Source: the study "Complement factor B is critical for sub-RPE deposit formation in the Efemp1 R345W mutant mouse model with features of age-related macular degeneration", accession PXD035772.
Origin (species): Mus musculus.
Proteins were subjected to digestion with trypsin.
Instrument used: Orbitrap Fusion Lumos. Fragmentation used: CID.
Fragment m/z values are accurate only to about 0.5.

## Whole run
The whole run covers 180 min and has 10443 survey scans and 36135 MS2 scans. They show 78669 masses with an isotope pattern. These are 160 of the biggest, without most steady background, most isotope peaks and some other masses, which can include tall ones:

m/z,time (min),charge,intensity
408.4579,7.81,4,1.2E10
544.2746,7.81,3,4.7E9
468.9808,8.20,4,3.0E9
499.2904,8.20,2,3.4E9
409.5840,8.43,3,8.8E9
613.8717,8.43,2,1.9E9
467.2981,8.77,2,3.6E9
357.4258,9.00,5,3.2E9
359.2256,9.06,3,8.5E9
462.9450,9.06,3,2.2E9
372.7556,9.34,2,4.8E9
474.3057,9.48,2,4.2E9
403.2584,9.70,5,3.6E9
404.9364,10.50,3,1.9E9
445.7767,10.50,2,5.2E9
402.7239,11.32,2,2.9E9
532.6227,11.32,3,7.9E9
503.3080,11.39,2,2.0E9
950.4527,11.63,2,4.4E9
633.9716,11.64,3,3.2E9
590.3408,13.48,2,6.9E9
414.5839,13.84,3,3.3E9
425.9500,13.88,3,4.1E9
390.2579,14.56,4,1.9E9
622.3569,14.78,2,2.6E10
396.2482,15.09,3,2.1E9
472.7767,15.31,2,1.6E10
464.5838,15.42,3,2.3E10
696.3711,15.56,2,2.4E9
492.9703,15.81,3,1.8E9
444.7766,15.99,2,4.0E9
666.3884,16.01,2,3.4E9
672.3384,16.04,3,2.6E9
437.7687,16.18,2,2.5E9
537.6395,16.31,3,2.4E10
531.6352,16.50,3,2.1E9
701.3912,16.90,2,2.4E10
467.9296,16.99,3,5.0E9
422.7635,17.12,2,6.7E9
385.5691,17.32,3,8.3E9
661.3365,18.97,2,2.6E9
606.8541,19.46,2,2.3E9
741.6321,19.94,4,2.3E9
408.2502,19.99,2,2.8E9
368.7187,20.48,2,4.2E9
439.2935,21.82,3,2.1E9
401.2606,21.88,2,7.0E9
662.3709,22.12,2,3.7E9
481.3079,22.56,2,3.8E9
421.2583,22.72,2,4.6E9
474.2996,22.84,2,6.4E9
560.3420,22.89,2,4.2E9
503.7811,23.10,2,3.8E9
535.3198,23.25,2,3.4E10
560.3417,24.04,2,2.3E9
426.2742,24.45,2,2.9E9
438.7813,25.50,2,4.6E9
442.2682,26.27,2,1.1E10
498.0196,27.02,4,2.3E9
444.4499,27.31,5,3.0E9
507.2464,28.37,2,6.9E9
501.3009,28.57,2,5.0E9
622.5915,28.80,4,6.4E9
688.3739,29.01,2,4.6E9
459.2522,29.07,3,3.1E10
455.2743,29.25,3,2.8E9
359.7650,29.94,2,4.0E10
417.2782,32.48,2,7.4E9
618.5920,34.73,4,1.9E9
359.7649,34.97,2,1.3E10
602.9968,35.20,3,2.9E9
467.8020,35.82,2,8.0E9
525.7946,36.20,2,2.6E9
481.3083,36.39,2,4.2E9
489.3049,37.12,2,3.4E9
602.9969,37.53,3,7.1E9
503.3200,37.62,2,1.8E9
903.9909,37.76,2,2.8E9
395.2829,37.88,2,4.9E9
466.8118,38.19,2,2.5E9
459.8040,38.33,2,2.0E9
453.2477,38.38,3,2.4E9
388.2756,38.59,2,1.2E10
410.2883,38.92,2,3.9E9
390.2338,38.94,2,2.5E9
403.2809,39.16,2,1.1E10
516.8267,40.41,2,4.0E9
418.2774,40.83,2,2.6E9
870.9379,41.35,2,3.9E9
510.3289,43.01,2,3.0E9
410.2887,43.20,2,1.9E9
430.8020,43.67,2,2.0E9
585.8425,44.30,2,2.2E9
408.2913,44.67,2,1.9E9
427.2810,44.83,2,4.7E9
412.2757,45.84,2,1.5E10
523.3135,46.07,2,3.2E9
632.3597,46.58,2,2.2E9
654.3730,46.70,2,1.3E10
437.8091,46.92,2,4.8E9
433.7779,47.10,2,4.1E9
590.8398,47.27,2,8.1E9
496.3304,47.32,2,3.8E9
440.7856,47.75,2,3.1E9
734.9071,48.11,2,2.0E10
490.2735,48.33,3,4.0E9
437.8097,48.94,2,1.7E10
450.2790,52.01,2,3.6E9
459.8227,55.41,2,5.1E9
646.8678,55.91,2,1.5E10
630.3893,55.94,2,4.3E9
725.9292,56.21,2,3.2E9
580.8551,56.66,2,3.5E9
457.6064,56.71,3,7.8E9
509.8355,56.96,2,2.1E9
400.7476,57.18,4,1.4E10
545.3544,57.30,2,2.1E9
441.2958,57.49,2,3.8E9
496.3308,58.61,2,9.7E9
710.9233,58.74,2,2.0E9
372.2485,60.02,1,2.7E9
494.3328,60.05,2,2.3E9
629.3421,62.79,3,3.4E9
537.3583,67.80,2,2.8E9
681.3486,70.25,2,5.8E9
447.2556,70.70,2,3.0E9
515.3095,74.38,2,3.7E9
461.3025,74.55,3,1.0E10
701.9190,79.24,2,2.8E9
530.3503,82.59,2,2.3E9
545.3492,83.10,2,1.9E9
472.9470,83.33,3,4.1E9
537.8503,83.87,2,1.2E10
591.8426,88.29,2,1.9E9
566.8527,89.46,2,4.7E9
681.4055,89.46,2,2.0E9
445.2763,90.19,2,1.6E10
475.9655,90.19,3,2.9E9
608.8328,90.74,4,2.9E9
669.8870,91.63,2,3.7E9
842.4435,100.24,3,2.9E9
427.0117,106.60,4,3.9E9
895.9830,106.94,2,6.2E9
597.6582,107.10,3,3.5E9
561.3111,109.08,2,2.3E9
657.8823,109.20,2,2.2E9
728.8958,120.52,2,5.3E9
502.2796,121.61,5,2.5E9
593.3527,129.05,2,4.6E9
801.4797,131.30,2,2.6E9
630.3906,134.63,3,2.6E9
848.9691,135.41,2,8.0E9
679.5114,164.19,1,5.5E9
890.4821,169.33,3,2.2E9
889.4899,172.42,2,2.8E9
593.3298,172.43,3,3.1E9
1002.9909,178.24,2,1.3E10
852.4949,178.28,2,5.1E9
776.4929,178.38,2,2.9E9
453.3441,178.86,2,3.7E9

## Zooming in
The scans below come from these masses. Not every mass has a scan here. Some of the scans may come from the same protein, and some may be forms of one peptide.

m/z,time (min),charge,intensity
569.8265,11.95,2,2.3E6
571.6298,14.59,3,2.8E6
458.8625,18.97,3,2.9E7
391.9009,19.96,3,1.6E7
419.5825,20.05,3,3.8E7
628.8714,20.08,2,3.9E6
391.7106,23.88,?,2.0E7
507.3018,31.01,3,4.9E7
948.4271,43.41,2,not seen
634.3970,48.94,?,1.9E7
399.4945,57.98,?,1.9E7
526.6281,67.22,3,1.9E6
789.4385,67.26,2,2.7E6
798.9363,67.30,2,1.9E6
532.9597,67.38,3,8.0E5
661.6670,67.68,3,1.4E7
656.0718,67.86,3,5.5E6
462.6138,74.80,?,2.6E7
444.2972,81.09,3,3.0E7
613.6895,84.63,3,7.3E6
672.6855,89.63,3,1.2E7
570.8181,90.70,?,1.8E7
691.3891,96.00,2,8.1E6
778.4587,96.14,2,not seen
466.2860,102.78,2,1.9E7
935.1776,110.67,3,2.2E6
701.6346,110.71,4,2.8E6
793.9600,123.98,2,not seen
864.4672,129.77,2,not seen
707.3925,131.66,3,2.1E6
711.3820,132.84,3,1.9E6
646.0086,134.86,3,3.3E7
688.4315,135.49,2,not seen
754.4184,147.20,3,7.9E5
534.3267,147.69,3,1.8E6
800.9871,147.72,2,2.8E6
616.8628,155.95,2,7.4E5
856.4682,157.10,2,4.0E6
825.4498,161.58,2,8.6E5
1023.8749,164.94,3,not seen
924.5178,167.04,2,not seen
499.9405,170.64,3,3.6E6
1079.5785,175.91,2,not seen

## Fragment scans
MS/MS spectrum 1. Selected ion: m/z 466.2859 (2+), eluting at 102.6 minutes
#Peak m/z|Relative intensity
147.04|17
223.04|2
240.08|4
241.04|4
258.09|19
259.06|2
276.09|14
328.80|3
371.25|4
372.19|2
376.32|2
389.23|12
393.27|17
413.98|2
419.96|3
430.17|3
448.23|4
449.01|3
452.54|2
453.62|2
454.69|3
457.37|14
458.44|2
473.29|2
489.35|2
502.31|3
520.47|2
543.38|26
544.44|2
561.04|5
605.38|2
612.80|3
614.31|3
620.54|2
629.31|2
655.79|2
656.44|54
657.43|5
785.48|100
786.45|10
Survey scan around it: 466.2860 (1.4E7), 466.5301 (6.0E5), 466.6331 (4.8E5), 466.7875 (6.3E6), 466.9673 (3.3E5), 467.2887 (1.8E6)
Ions assigned: no assignments
Candidates: not identified

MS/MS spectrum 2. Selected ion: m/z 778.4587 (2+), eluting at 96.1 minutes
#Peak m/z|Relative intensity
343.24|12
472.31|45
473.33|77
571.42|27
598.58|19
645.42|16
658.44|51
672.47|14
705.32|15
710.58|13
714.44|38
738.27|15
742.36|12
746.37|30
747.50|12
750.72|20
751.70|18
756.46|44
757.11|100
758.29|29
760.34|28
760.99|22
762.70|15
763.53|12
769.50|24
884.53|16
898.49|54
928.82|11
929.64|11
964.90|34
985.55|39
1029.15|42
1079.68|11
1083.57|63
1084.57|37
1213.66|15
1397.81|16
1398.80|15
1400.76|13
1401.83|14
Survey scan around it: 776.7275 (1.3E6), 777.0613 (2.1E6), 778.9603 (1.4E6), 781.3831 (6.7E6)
Ions assigned:
| m/z | ion |
|---|---|
| 473.33 | y2 |
| 672.47 | y4 |
| 898.49 | y6 |
| 985.55 | y7 |
| 1084.57 | y8 |
| 1213.66 | y9 |
| 343.24 | b1 |
| 472.31 | b2 |
| 571.42 | b3 |
| 658.44 | b4 |
| 884.53 | b6 |
| 1083.57 | b8 |
| 769.50 | p-H2O(2+) |
Candidates:
* [+229.1629]-LEVSPEAQPK[+229.1629] | 99%
Protein: Rab11 family-interacting protein 1 (Rab11fip1, E9Q8L9)

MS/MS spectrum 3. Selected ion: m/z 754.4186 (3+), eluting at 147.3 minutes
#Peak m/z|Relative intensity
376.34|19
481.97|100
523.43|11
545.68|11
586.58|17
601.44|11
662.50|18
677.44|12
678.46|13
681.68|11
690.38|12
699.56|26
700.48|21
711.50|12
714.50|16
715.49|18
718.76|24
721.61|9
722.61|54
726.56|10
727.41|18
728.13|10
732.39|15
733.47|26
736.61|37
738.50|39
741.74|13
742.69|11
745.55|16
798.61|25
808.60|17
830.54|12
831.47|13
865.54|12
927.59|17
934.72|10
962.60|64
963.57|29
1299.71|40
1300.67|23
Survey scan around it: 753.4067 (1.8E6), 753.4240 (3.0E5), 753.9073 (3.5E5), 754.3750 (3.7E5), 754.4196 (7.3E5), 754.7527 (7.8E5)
Ions assigned:
| m/z | ion |
|---|---|
| 376.34 | y1 |
| 523.43 | y2 |
| 711.50 | y4 |
| 808.60 | y5 |
| 865.54 | y6 |
| 962.60 | y7 |
| 481.97 | y7(2+) |
| 732.39 | y11(2+) |
| 831.47 | y13(2+) |
| 699.56 | b5 |
| 798.61 | b6 |
| 927.59 | b7 |
| 586.58 | b9(2+) |
| 1299.71 | b10 |
| 727.41 | b12(2+) |
| 601.44 | y9-H2O(2+) |
| 934.72 | b16-H2O(2+) |
| 963.57 | y7+i |
| 1300.67 | b10+i |
Candidates:
* [+229.1629]-ATVVVVEDEQPGPSTFK[+229.1629] | 99%
Protein: SWI/SNF-related matrix-associated actin-dependent regulator of chromatin subfamily A member 1 (Smarca1, Q6PGB8)

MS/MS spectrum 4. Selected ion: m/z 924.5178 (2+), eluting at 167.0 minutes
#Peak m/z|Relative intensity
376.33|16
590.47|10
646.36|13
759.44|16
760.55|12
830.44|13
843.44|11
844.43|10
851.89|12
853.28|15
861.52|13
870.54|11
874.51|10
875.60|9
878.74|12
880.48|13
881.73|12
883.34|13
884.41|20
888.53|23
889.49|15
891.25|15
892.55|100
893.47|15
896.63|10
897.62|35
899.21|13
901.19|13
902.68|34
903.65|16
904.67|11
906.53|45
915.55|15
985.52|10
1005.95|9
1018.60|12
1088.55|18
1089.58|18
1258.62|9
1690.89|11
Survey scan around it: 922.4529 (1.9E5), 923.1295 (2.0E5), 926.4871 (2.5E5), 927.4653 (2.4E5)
Ions assigned:
| m/z | ion |
|---|---|
| 376.33 | y1 |
| 590.47 | y3 |
| 760.55 | y5 |
| 1018.60 | y7 |
| 646.36 | b4 |
| 759.44 | b5 |
| 830.44 | b6 |
| 1088.55 | b8 |
| 1258.62 | b10 |
| 915.55 | p-H2O(2+) |
Candidates:
* [+229.1629]-GC[+57.0215]AQLAEEVATLK[+229.1629] | 99%
Protein: Pericentrin (Pcnt, P48725)

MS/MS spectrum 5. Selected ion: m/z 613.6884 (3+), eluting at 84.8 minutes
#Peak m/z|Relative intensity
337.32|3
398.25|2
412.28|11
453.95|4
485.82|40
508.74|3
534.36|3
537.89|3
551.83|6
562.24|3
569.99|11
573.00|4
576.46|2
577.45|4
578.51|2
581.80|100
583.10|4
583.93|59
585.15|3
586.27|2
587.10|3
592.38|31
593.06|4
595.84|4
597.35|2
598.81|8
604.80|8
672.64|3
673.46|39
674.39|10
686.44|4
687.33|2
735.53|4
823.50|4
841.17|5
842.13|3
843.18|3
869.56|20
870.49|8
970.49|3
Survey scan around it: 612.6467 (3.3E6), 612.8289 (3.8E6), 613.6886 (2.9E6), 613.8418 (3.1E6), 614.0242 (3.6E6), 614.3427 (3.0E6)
Ions assigned:
| m/z | ion |
|---|---|
| 576.46 | y3 |
| 673.46 | y4 |
| 869.56 | y6 |
| 577.45 | y8(2+) |
| 686.44 | b4 |
| 823.50 | b5 |
| 412.28 | b5(2+) |
| 970.49 | b6 |
| 485.82 | b6(2+) |
| 534.36 | b7(2+) |
| 583.93 | b8(2+) |
| 674.39 | y4+i |
| 870.49 | y6+i |
Candidates:
* [+229.1629]-SQLQHM[+15.9949]PVPSIK[+229.1629] | 95%
Protein: Replication protein A 32 kDa subunit (Rpa2, Q62193)

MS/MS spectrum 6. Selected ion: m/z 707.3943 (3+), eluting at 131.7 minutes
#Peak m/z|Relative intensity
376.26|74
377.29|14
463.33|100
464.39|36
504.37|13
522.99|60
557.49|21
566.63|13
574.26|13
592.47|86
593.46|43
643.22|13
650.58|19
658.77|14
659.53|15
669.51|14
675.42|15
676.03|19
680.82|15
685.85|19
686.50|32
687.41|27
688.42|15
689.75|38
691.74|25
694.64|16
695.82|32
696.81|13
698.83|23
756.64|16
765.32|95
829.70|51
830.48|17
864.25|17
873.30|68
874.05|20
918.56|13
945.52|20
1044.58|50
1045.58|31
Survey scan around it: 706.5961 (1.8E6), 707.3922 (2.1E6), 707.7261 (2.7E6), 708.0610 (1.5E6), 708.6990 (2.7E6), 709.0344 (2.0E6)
Ions assigned:
| m/z | ion |
|---|---|
| 376.26 | y1 |
| 463.33 | y2 |
| 592.47 | y3 |
| 918.56 | y6 |
| 695.82 | y11(2+) |
| 874.05 | y14(2+) |
| 945.52 | b7 |
| 1044.58 | b8 |
| 522.99 | b8(2+) |
| 566.63 | b9(2+) |
| 658.77 | b11(2+) |
| 765.32 | b13(2+) |
| 829.70 | b14(2+) |
| 873.30 | b15(2+) |
| 557.49 | b9-H2O(2+) |
| 377.29 | y1+i |
| 464.39 | y2+i |
| 593.46 | y3+i |
| 1045.58 | b8+i |
Candidates:
* [+229.1629]-SGLENTNVSANVLESK[+229.1629] | 99%
Protein: A-kinase anchor protein SPHKAP (Sphkap, Q6NSW3)

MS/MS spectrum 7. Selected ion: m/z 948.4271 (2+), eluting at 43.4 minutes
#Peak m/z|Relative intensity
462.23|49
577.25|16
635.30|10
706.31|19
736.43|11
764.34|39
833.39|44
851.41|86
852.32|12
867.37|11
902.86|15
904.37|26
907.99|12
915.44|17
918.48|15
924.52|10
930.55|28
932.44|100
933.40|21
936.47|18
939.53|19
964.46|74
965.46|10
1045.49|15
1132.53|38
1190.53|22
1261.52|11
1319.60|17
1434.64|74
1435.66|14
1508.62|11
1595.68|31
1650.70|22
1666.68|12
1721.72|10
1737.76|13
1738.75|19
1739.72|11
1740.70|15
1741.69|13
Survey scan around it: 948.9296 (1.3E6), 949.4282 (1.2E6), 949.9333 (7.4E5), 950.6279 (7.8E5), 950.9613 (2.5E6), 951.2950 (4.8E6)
Ions assigned:
| m/z | ion |
|---|---|
| 462.23 | y4 |
| 577.25 | y5 |
| 706.31 | y6 |
| 932.44 | y8 |
| 1045.49 | y9 |
| 1132.53 | y10 |
| 1261.52 | y11 |
| 1508.62 | y13 |
| 1595.68 | y14 |
| 635.30 | b4 |
| 764.34 | b5 |
| 851.41 | b6 |
| 964.46 | b7 |
| 1190.53 | b9 |
| 1319.60 | b10 |
| 1434.64 | b11 |
| 1650.70 | b13 |
| 1721.72 | b14 |
| 915.44 | y8-NH3 |
| 833.39 | b6-H2O |
| 736.43 | a5 |
| 936.47 | a7 |
| 939.53 | p-H2O(2+) |
| 852.32 | b6+i |
| 933.40 | y8+i |
| 965.46 | b7+i |
| 1435.66 | b11+i |
Candidates:
* [+229.1629]-ASSC[+57.0215]ESIPEEDSEAR | 99%
Protein: A-kinase anchor protein SPHKAP (Sphkap, Q6NSW3)

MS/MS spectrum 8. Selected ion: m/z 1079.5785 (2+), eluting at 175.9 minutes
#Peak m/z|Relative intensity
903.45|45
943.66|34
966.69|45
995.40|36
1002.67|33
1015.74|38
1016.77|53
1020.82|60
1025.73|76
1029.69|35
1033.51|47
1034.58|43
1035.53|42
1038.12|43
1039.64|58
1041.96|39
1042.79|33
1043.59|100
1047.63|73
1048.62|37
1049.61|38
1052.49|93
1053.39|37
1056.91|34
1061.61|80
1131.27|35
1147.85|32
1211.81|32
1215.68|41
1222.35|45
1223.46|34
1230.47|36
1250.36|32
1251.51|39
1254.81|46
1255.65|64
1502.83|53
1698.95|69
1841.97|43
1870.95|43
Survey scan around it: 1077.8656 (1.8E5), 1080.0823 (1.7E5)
Ions assigned:
| m/z | ion |
|---|---|
| 903.45 | y8 |
| 1215.68 | y11 |
| 1502.83 | y14 |
| 1841.97 | y17 |
| 943.66 | b7 |
| 1255.65 | b10 |
| 1698.95 | b14 |
| 1870.95 | b16 |
Candidates:
* [+229.1629]-SPLETSVQAISLQDGDLR | 90%
Protein: Reduced folate transporter (Slc19a1, P41438)

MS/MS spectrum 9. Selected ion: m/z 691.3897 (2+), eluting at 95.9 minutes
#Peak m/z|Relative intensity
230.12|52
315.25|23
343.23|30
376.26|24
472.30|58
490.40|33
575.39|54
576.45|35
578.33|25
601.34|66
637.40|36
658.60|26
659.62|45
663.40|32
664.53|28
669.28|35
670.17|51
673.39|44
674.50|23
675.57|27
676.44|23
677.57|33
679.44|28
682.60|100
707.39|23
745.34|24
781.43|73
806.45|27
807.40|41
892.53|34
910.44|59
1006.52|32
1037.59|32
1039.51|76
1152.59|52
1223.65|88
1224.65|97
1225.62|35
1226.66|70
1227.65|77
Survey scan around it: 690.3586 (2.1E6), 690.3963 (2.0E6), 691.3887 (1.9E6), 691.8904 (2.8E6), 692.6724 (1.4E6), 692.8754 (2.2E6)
Ions assigned:
| m/z | ion |
|---|---|
| 376.26 | y1 |
| 490.40 | y2 |
| 637.40 | y3 |
| 781.43 | y5 |
| 910.44 | y6 |
| 1039.51 | y7 |
| 343.23 | b1 |
| 472.30 | b2 |
| 601.34 | b3 |
| 745.34 | b5 |
| 892.53 | b6 |
| 1006.52 | b7 |
| 707.39 | y4-NH3 |
| 315.25 | a1 |
| 682.60 | p-H2O(2+) |
Candidates:
* [+229.1629]-LEEGSFNK[+229.1629] | 99%
Protein: Ras GTPase-activating protein 2 (Rasa2, P58069)

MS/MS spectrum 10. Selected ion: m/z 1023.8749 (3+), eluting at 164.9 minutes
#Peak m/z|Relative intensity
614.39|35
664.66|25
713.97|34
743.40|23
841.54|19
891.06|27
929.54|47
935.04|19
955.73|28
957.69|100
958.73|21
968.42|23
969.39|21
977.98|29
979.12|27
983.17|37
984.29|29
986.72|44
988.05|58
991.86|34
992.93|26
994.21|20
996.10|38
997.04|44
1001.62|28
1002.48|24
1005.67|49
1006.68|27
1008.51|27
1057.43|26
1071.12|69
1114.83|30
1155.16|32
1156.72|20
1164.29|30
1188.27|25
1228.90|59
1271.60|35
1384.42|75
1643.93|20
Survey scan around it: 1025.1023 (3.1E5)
Ions assigned:
| m/z | ion |
|---|---|
| 614.39 | y5 |
| 743.40 | y6 |
| 929.54 | y8 |
| 1057.43 | y9 |
| 1156.72 | y10 |
| 1271.60 | y11 |
| 1643.93 | y15 |
| 664.66 | b10(2+) |
| 713.97 | b11(2+) |
| 1071.12 | b18(2+) |
| 1114.83 | b19(2+) |
| 1164.29 | b20(2+) |
| 1228.90 | b21(2+) |
| 1384.42 | b24(2+) |
| 841.54 | b14-H2O(2+) |
| 891.06 | b15-H2O(2+) |
| 1155.16 | b20-H2O(2+) |
Candidates:
* [+229.1629]-DRAVFPQNGLVVSSVDVQSVEPVDQR | 90%
Protein: Major vault protein (Mvp, Q9EQK5)

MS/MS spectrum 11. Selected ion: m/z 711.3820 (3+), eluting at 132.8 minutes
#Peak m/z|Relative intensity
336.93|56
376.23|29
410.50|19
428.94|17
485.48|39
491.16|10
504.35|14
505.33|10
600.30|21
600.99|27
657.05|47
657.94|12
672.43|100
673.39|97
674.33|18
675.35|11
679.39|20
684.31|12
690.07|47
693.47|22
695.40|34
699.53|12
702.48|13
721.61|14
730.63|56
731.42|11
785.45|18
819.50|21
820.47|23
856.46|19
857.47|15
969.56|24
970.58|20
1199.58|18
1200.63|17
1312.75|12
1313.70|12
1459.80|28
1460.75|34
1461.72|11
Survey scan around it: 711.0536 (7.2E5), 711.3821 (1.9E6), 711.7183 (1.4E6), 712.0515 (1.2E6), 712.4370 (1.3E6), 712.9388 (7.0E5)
Ions assigned:
| m/z | ion |
|---|---|
| 376.23 | y1 |
| 505.33 | y2 |
| 673.39 | y4 |
| 820.47 | y5 |
| 785.45 | b5 |
| 856.46 | b6 |
| 428.94 | b6(2+) |
| 969.56 | b7 |
| 485.48 | b7(2+) |
| 1199.58 | b9 |
| 1312.75 | b10 |
| 657.05 | b10(2+) |
| 1459.80 | b11 |
| 730.63 | b11(2+) |
| 721.61 | b11-H2O(2+) |
| 600.30 | b3 or b9(2+) |
| 1313.70 | b10+i |
Candidates:
* [+229.1629]-LEQGQAIDDLM[+15.9949]PAQ[+0.9840]K[+229.1629] | 55%
* [+229.1629]-LEQGQ[+0.9840]AIDDLM[+15.9949]PAQK[+229.1629] | 10%
* [+229.1629]-LEQ[+0.9840]GQAIDDLM[+15.9949]PAQK[+229.1629] | 5%
* something unlisted | 30%
Protein: Creatine kinase B-type (Ckb, Q04447), if the peptide is right

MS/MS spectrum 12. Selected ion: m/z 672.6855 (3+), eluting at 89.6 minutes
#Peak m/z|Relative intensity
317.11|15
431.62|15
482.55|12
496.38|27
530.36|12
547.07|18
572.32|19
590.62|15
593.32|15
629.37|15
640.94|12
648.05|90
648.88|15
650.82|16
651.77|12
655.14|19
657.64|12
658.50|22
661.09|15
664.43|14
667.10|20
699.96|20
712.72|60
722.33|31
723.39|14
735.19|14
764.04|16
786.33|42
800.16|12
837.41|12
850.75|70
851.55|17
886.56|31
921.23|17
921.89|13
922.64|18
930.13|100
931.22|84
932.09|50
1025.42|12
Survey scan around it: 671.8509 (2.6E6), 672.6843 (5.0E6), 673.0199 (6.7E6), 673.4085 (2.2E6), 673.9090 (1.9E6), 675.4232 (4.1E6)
Ions assigned:
| m/z | ion |
|---|---|
| 317.11 | y3 |
| 593.32 | y5 |
| 722.33 | y6 |
| 837.41 | y7 |
| 1025.42 | y9 |
| 496.38 | b4(2+) |
| 547.07 | b5(2+) |
| 590.62 | b6(2+) |
| 648.05 | b7(2+) |
| 712.72 | b8(2+) |
| 786.33 | b9(2+) |
| 850.75 | b10(2+) |
| 921.89 | b12(2+) |
| 723.39 | y6+i |
Candidates:
* [+229.1629]-K[+229.1629]FQETSDEFEAAR | 99%
Protein: Structural maintenance of chromosomes protein 1A (Smc1a, Q9CU62)

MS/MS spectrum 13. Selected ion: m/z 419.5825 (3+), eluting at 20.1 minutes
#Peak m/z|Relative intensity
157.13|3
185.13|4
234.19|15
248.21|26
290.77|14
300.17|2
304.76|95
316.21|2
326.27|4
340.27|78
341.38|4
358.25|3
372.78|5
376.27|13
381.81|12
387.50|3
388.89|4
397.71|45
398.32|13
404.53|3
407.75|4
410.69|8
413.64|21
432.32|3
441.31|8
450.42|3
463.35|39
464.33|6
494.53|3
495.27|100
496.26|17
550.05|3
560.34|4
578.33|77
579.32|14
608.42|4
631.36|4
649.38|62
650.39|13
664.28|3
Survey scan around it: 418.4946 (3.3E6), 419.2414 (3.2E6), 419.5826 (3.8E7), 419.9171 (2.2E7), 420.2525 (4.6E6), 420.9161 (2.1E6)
Ions assigned:
| m/z | ion |
|---|---|
| 376.27 | y1 |
| 463.35 | y2 |
| 578.33 | y3 |
| 649.38 | y4 |
| 381.81 | y5(2+) |
| 450.42 | y6(2+) |
| 495.27 | b2 |
| 248.21 | b2(2+) |
| 608.42 | b3 |
| 304.76 | b3(2+) |
| 340.27 | b4(2+) |
| 397.71 | b5(2+) |
| 560.34 | y3-H2O |
| 631.36 | y4-H2O |
| 413.64 | p-H2O(3+) |
| 464.33 | y2+i |
| 496.26 | b2+i |
| 579.32 | y3+i |
| 650.39 | y4+i |
Candidates:
* [+229.1629]-QHLADSK[+229.1629] | 99%
Protein: Antithrombin-III (Serpinc1, P32261)

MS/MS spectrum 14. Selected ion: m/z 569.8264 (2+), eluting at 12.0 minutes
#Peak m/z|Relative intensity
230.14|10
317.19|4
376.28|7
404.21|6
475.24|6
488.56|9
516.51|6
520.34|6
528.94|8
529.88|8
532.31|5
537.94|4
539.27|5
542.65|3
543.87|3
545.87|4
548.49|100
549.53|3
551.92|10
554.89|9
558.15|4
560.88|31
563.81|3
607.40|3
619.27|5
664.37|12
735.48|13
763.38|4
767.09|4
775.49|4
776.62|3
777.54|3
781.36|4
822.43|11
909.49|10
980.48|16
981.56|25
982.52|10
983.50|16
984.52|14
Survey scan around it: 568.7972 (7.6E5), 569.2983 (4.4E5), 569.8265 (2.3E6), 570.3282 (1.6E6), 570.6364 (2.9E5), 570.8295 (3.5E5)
Ions assigned:
| m/z | ion |
|---|---|
| 520.34 | y3 |
| 607.40 | y4 |
| 664.37 | y5 |
| 735.48 | y6 |
| 822.43 | y7 |
| 317.19 | b1 |
| 404.21 | b2 |
| 475.24 | b3 |
| 532.31 | b4 |
| 619.27 | b5 |
| 763.38 | b7 |
| 560.88 | p-H2O(2+) |
Candidates:
* [+229.1629]-SSAGSGSK[+229.1629] | 99%
Protein: Zinc finger SWIM domain-containing protein 8 (Zswim8, Q3UHH1)

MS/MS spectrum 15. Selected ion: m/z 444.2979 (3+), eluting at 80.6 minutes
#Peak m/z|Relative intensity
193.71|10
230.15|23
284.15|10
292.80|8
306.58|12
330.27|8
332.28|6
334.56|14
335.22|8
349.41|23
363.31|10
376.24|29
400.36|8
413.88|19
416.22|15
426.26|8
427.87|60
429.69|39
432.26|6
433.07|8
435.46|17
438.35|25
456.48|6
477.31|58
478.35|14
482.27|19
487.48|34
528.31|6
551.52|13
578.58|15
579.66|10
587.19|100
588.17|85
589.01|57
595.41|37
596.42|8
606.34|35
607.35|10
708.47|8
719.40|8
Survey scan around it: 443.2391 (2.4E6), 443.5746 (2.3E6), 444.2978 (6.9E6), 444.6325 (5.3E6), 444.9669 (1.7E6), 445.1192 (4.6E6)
Ions assigned:
| m/z | ion |
|---|---|
| 376.24 | y1 |
| 477.31 | y2 |
| 606.34 | y3 |
| 719.40 | y4 |
| 193.71 | b1(2+) |
| 363.31 | b4(2+) |
| 427.87 | b5(2+) |
| 482.27 | b2-NH3 |
| 595.41 | b3-NH3 |
| 438.35 | p-H2O(3+) |
| 596.42 | b3-NH3+i |
| 607.35 | y3+i |
Candidates:
* [+229.1629]-RIIIETK[+229.1629] | 99%
Protein: Podocalyxin (Podxl, Q9R0M4)

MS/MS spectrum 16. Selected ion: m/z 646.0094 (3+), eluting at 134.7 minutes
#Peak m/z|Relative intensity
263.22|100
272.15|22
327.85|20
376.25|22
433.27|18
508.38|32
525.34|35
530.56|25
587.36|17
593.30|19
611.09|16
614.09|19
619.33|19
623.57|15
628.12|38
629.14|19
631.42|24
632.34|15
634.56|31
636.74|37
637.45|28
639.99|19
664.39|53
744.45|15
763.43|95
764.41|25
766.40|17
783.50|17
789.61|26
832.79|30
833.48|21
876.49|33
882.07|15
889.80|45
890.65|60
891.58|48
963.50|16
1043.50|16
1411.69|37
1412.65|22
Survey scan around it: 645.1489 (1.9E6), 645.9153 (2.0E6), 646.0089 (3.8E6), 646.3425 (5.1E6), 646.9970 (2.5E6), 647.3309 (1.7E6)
Ions assigned:
| m/z | ion |
|---|---|
| 272.15 | y2 |
| 525.34 | y4 |
| 263.22 | y4(2+) |
| 327.85 | y5(2+) |
| 783.50 | y6 |
| 530.56 | y8(2+) |
| 587.36 | y9(2+) |
| 636.74 | y10(2+) |
| 789.61 | y13(2+) |
| 593.30 | b3 |
| 664.39 | b4 |
| 763.43 | b5 |
| 876.49 | b6 |
| 963.50 | b7 |
| 1411.69 | b10 |
| 832.79 | b12(2+) |
| 766.40 | y6-NH3 |
| 1043.50 | y8-NH3 |
| 639.99 | p-H2O(3+) |
| 764.41 | b5+i |
| 1412.65 | b10+i |
Candidates:
* [+229.1629]-EAYAVLSW[+3.9949]EEPRPR | 90%
Protein: Myomesin-3 (Myom3, A2ABU4)

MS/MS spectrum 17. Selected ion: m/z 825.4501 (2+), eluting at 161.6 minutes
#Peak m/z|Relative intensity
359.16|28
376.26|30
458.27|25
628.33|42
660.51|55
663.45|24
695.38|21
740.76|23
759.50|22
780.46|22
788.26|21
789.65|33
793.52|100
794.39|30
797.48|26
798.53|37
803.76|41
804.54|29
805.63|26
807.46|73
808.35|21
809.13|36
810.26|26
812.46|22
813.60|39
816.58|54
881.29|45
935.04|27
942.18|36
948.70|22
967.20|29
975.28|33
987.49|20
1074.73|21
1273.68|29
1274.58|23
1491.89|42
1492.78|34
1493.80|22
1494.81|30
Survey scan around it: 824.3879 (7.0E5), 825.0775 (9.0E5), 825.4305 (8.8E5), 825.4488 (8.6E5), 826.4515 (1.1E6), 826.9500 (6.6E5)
Ions assigned:
| m/z | ion |
|---|---|
| 376.26 | y1 |
| 663.45 | y4 |
| 1273.68 | y9 |
| 695.38 | b4 |
| 987.49 | b6 |
| 1074.73 | b7 |
| 359.16 | y1-NH3 |
| 816.58 | p-H2O(2+) |
Candidates:
* [+229.1629]-FGFNEYSSLK[+229.1629] | 99%
Protein: Dual adapter for phosphotyrosine and 3-phosphotyrosine and 3-phosphoinositide (Dapp1, Q9QXT1)

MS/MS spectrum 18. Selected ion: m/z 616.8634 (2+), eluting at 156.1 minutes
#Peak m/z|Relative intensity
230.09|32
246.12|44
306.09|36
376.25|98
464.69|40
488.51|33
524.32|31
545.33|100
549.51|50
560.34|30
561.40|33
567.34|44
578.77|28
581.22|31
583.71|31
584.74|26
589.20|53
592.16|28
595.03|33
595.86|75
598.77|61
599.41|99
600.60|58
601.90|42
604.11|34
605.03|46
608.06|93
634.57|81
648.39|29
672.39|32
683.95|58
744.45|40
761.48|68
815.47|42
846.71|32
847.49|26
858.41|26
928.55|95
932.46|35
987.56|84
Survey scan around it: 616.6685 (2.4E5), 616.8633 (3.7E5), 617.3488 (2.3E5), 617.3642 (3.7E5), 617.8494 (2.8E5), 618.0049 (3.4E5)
Ions assigned:
| m/z | ion |
|---|---|
| 246.12 | y2 |
| 672.39 | y6 |
| 932.46 | y8 |
| 561.40 | b3 |
| 648.39 | b4 |
| 761.48 | b5 |
| 858.41 | b6 |
| 987.56 | b7 |
| 608.06 | p-H2O(2+) |
Candidates:
* [+229.1629]-ALFSLPEAR | 99%
Protein: THO complex subunit 1 (Thoc1, Q8R3N6)

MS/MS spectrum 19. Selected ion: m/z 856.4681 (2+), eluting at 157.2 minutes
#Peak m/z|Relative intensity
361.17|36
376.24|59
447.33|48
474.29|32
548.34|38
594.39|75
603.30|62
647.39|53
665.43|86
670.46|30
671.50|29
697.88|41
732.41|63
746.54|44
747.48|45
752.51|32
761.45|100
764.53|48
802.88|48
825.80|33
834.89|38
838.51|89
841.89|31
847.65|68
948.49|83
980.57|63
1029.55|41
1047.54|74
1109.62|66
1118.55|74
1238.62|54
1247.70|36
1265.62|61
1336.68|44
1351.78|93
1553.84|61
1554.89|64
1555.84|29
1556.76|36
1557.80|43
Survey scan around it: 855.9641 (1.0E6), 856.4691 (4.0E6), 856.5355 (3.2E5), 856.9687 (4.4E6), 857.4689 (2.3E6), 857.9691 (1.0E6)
Ions assigned:
| m/z | ion |
|---|---|
| 376.24 | y1 |
| 447.33 | y2 |
| 594.39 | y3 |
| 665.43 | y4 |
| 764.53 | y5 |
| 980.57 | y7 |
| 1109.62 | y8 |
| 1238.62 | y9 |
| 1351.78 | y10 |
| 361.17 | b1 |
| 474.29 | b2 |
| 603.30 | b3 |
| 732.41 | b4 |
| 948.49 | b6 |
| 1047.54 | b7 |
| 1118.55 | b8 |
| 1265.62 | b9 |
| 1336.68 | b10 |
| 647.39 | y4-H2O |
| 1029.55 | b7-H2O |
| 847.65 | p-H2O(2+) |
Candidates:
* [+229.1629]-MLEEESVAFAK[+229.1629] | 99%
Protein: Septin-10 (Septin10, Q8C650)

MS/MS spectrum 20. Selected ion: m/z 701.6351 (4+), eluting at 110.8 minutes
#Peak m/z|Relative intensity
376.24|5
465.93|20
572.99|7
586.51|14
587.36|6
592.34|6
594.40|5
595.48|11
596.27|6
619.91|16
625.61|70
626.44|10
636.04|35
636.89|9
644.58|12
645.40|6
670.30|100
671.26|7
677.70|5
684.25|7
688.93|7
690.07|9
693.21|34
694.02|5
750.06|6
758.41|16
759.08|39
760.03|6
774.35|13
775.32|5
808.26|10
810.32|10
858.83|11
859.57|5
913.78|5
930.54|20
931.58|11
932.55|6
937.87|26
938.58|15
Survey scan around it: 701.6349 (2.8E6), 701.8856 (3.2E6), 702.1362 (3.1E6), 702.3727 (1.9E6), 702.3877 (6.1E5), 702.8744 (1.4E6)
Ions assigned:
| m/z | ion |
|---|---|
| 376.24 | y1 |
| 592.34 | y3 |
| 930.54 | y6 |
| 465.93 | y6(2+) |
| 758.41 | y9(2+) |
| 808.26 | y10(2+) |
| 858.83 | y11(2+) |
| 774.35 | b6 |
| 595.48 | b9(2+) |
| 937.87 | b13(2+) |
| 586.51 | b9-H2O(2+) |
| 636.04 | b10-H2O(2+) |
| 693.21 | b11-H2O(2+) |
| 644.58 | y7(2+) or b10(2+) |
| 775.32 | b6+i |
| 931.58 | y6+i |
Candidates:
* [+229.1629]-EAGASEWQTVNNK[+229.1629]PIQDTK[+229.1629] | 99%
Protein: Myomesin-3 (Myom3, A2ABU4)

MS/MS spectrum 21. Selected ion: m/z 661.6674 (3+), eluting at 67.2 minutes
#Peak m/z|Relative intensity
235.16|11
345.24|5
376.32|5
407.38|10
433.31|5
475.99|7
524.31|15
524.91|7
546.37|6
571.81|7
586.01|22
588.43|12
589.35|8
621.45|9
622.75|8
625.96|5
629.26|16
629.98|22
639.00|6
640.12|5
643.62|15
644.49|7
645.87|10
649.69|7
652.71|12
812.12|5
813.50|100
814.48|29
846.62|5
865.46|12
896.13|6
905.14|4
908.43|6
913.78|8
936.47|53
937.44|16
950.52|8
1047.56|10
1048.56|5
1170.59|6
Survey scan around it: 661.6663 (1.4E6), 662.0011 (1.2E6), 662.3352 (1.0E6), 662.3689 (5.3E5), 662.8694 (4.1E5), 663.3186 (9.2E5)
Ions assigned:
| m/z | ion |
|---|---|
| 588.43 | y5 |
| 813.50 | y7 |
| 407.38 | y7(2+) |
| 950.52 | y8 |
| 475.99 | y8(2+) |
| 1047.56 | y9 |
| 524.31 | y9(2+) |
| 345.24 | b1 |
| 546.37 | b3 |
| 865.46 | b6 |
| 936.47 | b7 |
| 1170.59 | b9 |
| 586.01 | b9(2+) |
| 812.12 | b13(2+) |
| 905.14 | b15(2+) |
| 846.62 | b14-H2O(2+) |
| 896.13 | b15-H2O(2+) |
| 908.43 | a7 |
| 814.48 | y7+i |
| 937.44 | b7+i |
| 1048.56 | y9+i |
Candidates:
* [+229.1629]-DNSDFGAPHPQVQSVR | 99%
Protein: Beta-crystallin B2 (Crybb2, P62696)

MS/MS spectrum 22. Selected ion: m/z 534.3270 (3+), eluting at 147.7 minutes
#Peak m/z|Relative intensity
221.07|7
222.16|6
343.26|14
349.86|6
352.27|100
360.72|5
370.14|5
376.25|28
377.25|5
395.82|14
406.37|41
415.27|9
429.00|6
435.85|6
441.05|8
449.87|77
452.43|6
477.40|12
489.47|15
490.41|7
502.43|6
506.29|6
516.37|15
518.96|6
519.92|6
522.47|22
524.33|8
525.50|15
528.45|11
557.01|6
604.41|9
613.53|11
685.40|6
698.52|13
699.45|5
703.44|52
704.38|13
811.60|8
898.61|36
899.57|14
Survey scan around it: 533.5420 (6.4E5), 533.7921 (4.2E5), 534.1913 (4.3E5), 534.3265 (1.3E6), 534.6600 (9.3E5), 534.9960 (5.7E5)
Ions assigned:
| m/z | ion |
|---|---|
| 376.25 | y1 |
| 477.40 | y2 |
| 703.44 | y4 |
| 352.27 | y4(2+) |
| 395.82 | y5(2+) |
| 452.43 | y6(2+) |
| 516.37 | y7(2+) |
| 698.52 | b4 |
| 811.60 | b5 |
| 406.37 | b5(2+) |
| 898.61 | b6 |
| 449.87 | b6(2+) |
| 613.53 | b9(2+) |
| 685.40 | y4-H2O |
| 489.47 | b7-H2O(2+) |
| 604.41 | b9-H2O(2+) |
| 528.45 | p-H2O(3+) |
| 377.25 | y1+i |
| 699.45 | b4+i |
| 704.38 | y4+i |
| 899.57 | b6+i |
Candidates:
* [+229.1629]-NLLQLSPETK[+229.1629] | 99%
Protein: Ubiquitin conjugation factor E4 A (Ube4a, E9Q735)

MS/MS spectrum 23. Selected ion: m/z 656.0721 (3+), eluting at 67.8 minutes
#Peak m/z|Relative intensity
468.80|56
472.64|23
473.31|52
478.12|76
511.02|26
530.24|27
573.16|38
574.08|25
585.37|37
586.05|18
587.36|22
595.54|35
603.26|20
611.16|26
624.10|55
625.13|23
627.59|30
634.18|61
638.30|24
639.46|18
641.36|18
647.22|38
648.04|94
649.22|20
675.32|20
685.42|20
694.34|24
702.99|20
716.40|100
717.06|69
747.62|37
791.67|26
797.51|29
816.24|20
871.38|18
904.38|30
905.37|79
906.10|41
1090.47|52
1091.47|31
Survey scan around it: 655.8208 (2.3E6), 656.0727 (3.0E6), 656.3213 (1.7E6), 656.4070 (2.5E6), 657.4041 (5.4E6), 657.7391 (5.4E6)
Ions assigned:
| m/z | ion |
|---|---|
| 473.31 | y2 |
| 797.51 | y5 |
| 530.24 | b3 |
| 585.37 | b7(2+) |
| 634.18 | b8(2+) |
| 747.62 | b10(2+) |
| 587.36 | y3 or b4 |
Candidates:
* [+229.1629]-TQAGK[+229.1629]PQPLNPK[+229.1629] | 98%
Protein: Beta-crystallin B2 (Crybb2, P62696)

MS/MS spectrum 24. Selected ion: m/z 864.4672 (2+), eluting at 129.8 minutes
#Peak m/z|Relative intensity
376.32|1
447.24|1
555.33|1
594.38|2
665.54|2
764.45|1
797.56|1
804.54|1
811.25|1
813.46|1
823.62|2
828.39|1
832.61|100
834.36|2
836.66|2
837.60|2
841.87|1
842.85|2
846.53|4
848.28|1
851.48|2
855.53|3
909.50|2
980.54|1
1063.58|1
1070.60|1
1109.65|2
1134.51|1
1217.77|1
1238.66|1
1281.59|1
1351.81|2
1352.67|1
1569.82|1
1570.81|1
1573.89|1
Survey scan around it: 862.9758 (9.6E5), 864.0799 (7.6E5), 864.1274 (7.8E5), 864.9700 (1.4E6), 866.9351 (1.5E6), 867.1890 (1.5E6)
Relative to scan 19, the neutral mass is about 16.00 Da heavier. Shared peaks include scan 19's y1, y3, y4 and y8. Moved by the same mass: that scan's b7 to 1063.58.
Ions assigned:
| m/z | ion |
|---|---|
| 376.32 | y1 |
| 594.38 | y3 |
| 665.54 | y4 |
| 1109.65 | y8 |
| 1063.58 | b7 |
| 855.53 | p-H2O(2+) |
Candidates:
* [+229.1629]-M[+15.9949]LEEESVAFAK[+229.1629] | 90%
Protein: Septin-10 (Septin10, Q8C650)

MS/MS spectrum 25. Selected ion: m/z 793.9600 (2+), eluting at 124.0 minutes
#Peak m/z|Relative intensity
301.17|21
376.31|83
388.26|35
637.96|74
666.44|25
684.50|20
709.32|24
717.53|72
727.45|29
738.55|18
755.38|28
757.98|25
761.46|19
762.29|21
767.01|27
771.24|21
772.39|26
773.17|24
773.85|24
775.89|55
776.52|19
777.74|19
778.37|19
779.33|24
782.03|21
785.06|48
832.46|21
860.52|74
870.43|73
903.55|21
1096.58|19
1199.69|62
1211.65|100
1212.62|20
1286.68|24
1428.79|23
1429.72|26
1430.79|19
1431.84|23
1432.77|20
Ions assigned:
| m/z | ion |
|---|---|
| 376.31 | y1 |
| 717.53 | y4 |
| 832.46 | y5 |
| 903.55 | y6 |
| 1199.69 | y9 |
| 1286.68 | y10 |
| 301.17 | b1 |
| 388.26 | b2 |
| 684.50 | b5 |
| 755.38 | b6 |
| 870.43 | b7 |
| 1096.58 | b9 |
| 1211.65 | b10 |
| 666.44 | b5-H2O |
| 727.45 | a6 |
| 785.06 | p-H2O(2+) |
| 1212.62 | b10+i |
Candidates:
* [+229.1629]-ASPQAADLLDK[+229.1629] | 99%
Protein: Mitogen-activated protein kinase 13 (Mapk13, Q9Z1B7)

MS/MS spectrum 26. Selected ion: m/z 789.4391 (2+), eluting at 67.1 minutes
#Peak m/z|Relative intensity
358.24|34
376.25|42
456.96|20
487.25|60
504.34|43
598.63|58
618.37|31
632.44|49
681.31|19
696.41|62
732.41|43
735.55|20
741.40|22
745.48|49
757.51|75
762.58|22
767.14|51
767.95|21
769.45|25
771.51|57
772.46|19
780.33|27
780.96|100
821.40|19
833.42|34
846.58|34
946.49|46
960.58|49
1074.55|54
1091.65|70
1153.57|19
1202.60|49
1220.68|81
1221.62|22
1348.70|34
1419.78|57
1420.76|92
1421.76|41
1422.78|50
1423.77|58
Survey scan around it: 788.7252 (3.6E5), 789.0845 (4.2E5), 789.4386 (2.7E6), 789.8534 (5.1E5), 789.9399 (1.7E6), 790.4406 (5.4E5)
Ions assigned:
| m/z | ion |
|---|---|
| 376.25 | y1 |
| 504.34 | y2 |
| 632.44 | y3 |
| 745.48 | y4 |
| 846.58 | y5 |
| 960.58 | y6 |
| 1091.65 | y7 |
| 1220.68 | y8 |
| 358.24 | b1 |
| 487.25 | b2 |
| 618.37 | b3 |
| 732.41 | b4 |
| 833.42 | b5 |
| 946.49 | b6 |
| 1074.55 | b7 |
| 1202.60 | b8 |
| 780.33 | p-H2O(2+) |
| 1221.62 | y8+i |
Candidates:
* [+229.1629]-QEMNTLQQK[+229.1629] | 99%
Protein: Structural maintenance of chromosomes protein 1A (Smc1a, Q9CU62)

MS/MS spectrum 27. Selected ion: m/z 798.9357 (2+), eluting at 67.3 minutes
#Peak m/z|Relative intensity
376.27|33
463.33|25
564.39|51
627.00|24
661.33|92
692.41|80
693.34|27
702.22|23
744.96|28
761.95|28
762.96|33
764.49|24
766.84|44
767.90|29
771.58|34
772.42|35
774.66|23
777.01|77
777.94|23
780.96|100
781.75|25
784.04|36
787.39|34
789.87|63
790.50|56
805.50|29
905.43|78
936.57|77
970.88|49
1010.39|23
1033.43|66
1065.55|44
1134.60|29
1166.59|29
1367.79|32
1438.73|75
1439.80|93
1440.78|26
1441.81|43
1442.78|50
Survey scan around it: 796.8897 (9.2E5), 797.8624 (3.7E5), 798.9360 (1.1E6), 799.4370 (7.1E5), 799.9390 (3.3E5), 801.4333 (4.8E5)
Ions assigned:
| m/z | ion |
|---|---|
| 376.27 | y1 |
| 463.33 | y2 |
| 564.39 | y3 |
| 692.41 | y4 |
| 805.50 | y5 |
| 936.57 | y6 |
| 1065.55 | y7 |
| 1166.59 | y8 |
| 661.33 | b4 |
| 905.43 | b6 |
| 1033.43 | b7 |
| 1134.60 | b8 |
| 789.87 | p-H2O(2+) |
| 693.34 | y4+i |
Candidates:
* [+229.1629]-SNTEMIQTSK[+229.1629] | 99%
Protein: Keratin, type I cytoskeletal 15 (Krt15, Q61414) (or a close relative)

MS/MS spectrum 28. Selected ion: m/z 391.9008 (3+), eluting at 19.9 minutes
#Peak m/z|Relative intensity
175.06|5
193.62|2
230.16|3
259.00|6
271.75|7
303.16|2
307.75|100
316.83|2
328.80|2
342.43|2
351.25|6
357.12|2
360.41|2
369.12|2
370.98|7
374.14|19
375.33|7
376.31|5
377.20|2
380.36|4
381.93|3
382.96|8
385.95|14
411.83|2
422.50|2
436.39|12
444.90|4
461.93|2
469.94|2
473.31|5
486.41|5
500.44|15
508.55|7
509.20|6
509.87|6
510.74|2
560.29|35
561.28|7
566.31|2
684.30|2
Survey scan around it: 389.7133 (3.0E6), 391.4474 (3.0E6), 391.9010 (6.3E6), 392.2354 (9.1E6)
Ions assigned:
| m/z | ion |
|---|---|
| 175.06 | y1 |
| 303.16 | y2 |
| 374.14 | y3 |
| 473.31 | y4 |
| 560.29 | y5 |
| 193.62 | b1(2+) |
| 307.75 | b3(2+) |
| 351.25 | b4(2+) |
| 436.39 | b6(2+) |
| 500.44 | b7(2+) |
| 357.12 | y3-NH3 |
| 684.30 | b4-NH3 |
| 375.33 | y3+i |
| 561.28 | y5+i |
Candidates:
* [+229.1629]-RIDSVAQR | 99%
Protein: Isoform 2 of Inhibitor of nuclear factor kappa-B kinase-interacting protein (Ikbip, Q9DBZ1-2)

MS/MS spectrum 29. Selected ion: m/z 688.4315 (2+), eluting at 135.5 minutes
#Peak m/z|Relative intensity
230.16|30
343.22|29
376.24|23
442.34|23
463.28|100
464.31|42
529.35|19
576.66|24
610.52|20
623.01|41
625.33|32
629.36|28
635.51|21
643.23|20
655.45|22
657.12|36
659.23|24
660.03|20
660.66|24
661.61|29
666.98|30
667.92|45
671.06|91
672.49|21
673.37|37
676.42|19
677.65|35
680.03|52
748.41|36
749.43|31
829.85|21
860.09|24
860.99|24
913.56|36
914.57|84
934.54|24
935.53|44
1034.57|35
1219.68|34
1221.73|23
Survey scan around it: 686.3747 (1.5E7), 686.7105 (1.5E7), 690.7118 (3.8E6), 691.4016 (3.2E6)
Ions assigned:
| m/z | ion |
|---|---|
| 376.24 | y1 |
| 463.28 | y2 |
| 748.41 | y5 |
| 934.54 | y7 |
| 343.22 | b1 |
| 442.34 | b2 |
| 529.35 | b3 |
| 913.56 | b7 |
| 610.52 | b4-H2O |
| 464.31 | y2+i |
Candidates:
* [+229.1629]-LVSVGLDSK[+229.1629] | 99%
Protein: Echinoderm microtubule-associated protein-like 5 (Eml5, Q8BQM8)

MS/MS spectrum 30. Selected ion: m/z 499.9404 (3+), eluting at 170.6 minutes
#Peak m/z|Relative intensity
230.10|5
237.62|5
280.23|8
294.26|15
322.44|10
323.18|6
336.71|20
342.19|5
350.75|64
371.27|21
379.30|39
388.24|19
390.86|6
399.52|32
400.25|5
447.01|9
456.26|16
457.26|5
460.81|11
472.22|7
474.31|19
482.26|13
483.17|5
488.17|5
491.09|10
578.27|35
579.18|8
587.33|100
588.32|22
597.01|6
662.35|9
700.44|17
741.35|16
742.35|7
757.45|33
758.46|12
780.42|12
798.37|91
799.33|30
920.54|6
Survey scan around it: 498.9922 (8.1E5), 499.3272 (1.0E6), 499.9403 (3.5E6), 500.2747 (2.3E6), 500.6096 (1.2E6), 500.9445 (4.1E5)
Ions assigned:
| m/z | ion |
|---|---|
| 388.24 | y3 |
| 578.27 | y4 |
| 741.35 | y5 |
| 798.37 | y6 |
| 399.52 | y6(2+) |
| 474.31 | b2 |
| 237.62 | b2(2+) |
| 587.33 | b3 |
| 294.26 | b3(2+) |
| 700.44 | b4 |
| 350.75 | b4(2+) |
| 757.45 | b5 |
| 379.30 | b5(2+) |
| 920.54 | b6 |
| 460.81 | b6(2+) |
| 662.35 | b9(2+) |
| 371.27 | y5(2+) or y3-NH3 |
| 456.26 | y7(2+) or b2-H2O |
| 579.18 | y4+i |
| 588.32 | b3+i |
| 742.35 | y5+i |
| 758.46 | b5+i |
| 799.33 | y6+i |
Candidates:
* [+229.1629]-PM[+15.9949]ILGYW[+3.9949]NVR | 50%
* [+229.1629]-P[+15.9949]MILGYW[+3.9949]NVR | 40%
Protein: Glutathione S-transferase Mu 1 (Gstm1, P10649)

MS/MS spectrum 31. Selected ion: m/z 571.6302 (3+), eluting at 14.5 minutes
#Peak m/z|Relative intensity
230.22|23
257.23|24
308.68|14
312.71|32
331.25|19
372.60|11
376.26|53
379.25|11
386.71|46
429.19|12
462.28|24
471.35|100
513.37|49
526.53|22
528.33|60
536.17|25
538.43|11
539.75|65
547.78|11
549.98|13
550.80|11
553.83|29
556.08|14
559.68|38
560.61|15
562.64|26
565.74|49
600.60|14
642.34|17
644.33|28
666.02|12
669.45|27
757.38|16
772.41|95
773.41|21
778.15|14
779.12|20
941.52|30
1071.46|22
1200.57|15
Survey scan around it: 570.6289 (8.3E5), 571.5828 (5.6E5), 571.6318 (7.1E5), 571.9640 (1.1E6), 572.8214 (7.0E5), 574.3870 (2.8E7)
Ions assigned:
| m/z | ion |
|---|---|
| 376.26 | y1 |
| 513.37 | y2 |
| 257.23 | y2(2+) |
| 642.34 | y3 |
| 757.38 | y4 |
| 379.25 | y4(2+) |
| 941.52 | y6 |
| 471.35 | y6(2+) |
| 644.33 | b4 |
| 772.41 | b5 |
| 386.71 | b5(2+) |
| 1071.46 | b8 |
| 536.17 | b8(2+) |
| 1200.57 | b9 |
| 600.60 | b9(2+) |
| 669.45 | b10(2+) |
| 462.28 | y6-H2O(2+) |
| 565.74 | p-H2O(3+) |
| 773.41 | b5+i |
Candidates:
* [+229.1629]-HGGYQPSDEHK[+229.1629] | 99%
Protein: Creatine kinase B-type (Ckb, Q04447)

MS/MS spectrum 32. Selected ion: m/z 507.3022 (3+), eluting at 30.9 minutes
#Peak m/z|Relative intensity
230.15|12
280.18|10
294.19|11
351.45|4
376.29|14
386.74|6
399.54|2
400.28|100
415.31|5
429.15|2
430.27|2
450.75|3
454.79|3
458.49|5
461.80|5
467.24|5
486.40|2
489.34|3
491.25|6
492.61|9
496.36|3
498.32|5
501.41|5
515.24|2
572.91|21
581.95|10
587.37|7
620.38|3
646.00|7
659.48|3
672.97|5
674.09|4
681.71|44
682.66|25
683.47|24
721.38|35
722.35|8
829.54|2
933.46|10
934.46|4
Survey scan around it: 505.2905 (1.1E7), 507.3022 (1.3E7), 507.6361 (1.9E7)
Ions assigned:
| m/z | ion |
|---|---|
| 376.29 | y1 |
| 491.25 | y2 |
| 620.38 | y3 |
| 721.38 | y4 |
| 933.46 | y6 |
| 467.24 | y6(2+) |
| 587.37 | b1 |
| 294.19 | b1(2+) |
| 400.28 | b3(2+) |
| 450.75 | b4(2+) |
| 515.24 | b5(2+) |
| 572.91 | b6(2+) |
| 722.35 | y4+i |
| 934.46 | y6+i |
Candidates:
* [+229.1629]-K[+229.1629]PDTEDK[+229.1629] | 99%
Protein: Calcium uptake protein 1, mitochondrial (Micu1, Q8VCX5)

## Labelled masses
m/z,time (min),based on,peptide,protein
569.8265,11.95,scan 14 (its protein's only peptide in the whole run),[+229.1629]-SSAGSGSK[+229.1629],Zswim8 (rests on one peptide)
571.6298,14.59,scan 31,[+229.1629]-HGGYQPSDEHK[+229.1629],Ckb
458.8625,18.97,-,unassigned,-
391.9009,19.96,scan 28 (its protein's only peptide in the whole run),[+229.1629]-RIDSVAQR,Ikbip (rests on one peptide)
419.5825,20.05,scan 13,[+229.1629]-QHLADSK[+229.1629],Serpinc1
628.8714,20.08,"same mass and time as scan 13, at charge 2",[+229.1629]-QHLADSK[+229.1629],Serpinc1
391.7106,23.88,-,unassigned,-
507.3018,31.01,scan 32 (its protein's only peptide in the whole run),[+229.1629]-K[+229.1629]PDTEDK[+229.1629],Micu1 (rests on one peptide)
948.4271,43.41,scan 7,[+229.1629]-ASSC[+57.0215]ESIPEEDSEAR,Sphkap
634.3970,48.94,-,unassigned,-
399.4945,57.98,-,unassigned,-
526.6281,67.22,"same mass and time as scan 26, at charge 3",[+229.1629]-QEMNTLQQK[+229.1629],Smc1a
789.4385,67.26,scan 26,[+229.1629]-QEMNTLQQK[+229.1629],Smc1a
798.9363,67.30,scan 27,[+229.1629]-SNTEMIQTSK[+229.1629],Krt15 (or a close relative)
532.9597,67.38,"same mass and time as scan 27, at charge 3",[+229.1629]-SNTEMIQTSK[+229.1629],Krt15 (or a close relative)
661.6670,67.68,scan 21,[+229.1629]-DNSDFGAPHPQVQSVR,Crybb2
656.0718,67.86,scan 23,[+229.1629]-TQAGK[+229.1629]PQPLNPK[+229.1629],Crybb2
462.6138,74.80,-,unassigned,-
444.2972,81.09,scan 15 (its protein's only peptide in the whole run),[+229.1629]-RIIIETK[+229.1629],Podxl (rests on one peptide)
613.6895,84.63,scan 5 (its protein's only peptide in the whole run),[+229.1629]-SQLQHM[+15.9949]PVPSIK[+229.1629],Rpa2 (rests on one peptide)
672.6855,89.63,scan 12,[+229.1629]-K[+229.1629]FQETSDEFEAAR,Smc1a
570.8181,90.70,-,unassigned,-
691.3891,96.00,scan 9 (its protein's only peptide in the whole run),[+229.1629]-LEEGSFNK[+229.1629],Rasa2 (rests on one peptide)
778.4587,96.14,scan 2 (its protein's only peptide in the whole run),[+229.1629]-LEVSPEAQPK[+229.1629],Rab11fip1 (rests on one peptide)
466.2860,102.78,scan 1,unassigned,-
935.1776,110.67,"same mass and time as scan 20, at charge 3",[+229.1629]-EAGASEWQTVNNK[+229.1629]PIQDTK[+229.1629],Myom3
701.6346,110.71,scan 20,[+229.1629]-EAGASEWQTVNNK[+229.1629]PIQDTK[+229.1629],Myom3
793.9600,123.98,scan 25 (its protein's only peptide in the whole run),[+229.1629]-ASPQAADLLDK[+229.1629],Mapk13 (rests on one peptide)
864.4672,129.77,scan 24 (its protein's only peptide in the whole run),[+229.1629]-M[+15.9949]LEEESVAFAK[+229.1629],Septin10 (rests on one peptide)
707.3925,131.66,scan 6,[+229.1629]-SGLENTNVSANVLESK[+229.1629],Sphkap
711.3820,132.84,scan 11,[+229.1629]-LEQGQAIDDLM[+15.9949]PAQ[+0.9840]K[+229.1629] (uncertain),"Ckb, if the peptide is right"
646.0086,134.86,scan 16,[+229.1629]-EAYAVLSW[+3.9949]EEPRPR,Myom3
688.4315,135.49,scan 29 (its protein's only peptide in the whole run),[+229.1629]-LVSVGLDSK[+229.1629],Eml5 (rests on one peptide)
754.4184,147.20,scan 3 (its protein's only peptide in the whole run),[+229.1629]-ATVVVVEDEQPGPSTFK[+229.1629],Smarca1 (rests on one peptide)
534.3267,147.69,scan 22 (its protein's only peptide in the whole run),[+229.1629]-NLLQLSPETK[+229.1629],Ube4a (rests on one peptide)
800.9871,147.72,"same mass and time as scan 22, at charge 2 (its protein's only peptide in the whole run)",[+229.1629]-NLLQLSPETK[+229.1629],Ube4a (rests on one peptide)
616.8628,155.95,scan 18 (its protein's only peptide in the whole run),[+229.1629]-ALFSLPEAR,Thoc1 (rests on one peptide)
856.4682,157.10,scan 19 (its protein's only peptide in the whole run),[+229.1629]-MLEEESVAFAK[+229.1629],Septin10 (rests on one peptide)
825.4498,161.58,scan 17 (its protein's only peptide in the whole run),[+229.1629]-FGFNEYSSLK[+229.1629],Dapp1 (rests on one peptide)
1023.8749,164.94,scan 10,[+229.1629]-DRAVFPQNGLVVSSVDVQSVEPVDQR,Mvp
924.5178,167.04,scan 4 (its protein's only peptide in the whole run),[+229.1629]-GC[+57.0215]AQLAEEVATLK[+229.1629],Pcnt (rests on one peptide)
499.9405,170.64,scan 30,[+229.1629]-PM[+15.9949]ILGYW[+3.9949]NVR (site uncertain),Gstm1
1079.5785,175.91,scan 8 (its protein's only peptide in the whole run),[+229.1629]-SPLETSVQAISLQDGDLR,Slc19a1 (rests on one peptide)

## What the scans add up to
- Scans 6 and 7: 2 peptides of A-kinase anchor protein SPHKAP (Sphkap, Q6NSW3). These scans cover residues 230-245 and 1065-1079 of its 1687 residues.
- Scans 12 and 26: 2 peptides of Structural maintenance of chromosomes protein 1A (Smc1a, Q9CU62). These scans cover residues 1001-1009 and 1037-1049 of its 1233 residues.
- Scans 16 and 20: 2 peptides of Myomesin-3 (Myom3, A2ABU4). These scans cover residues 515-528 and 641-659 of its 1439 residues.
- Scans 21 and 23: 2 peptides of Beta-crystallin B2 (Crybb2, P62696). These scans cover residues 7-18 and 173-188 of its 205 residues.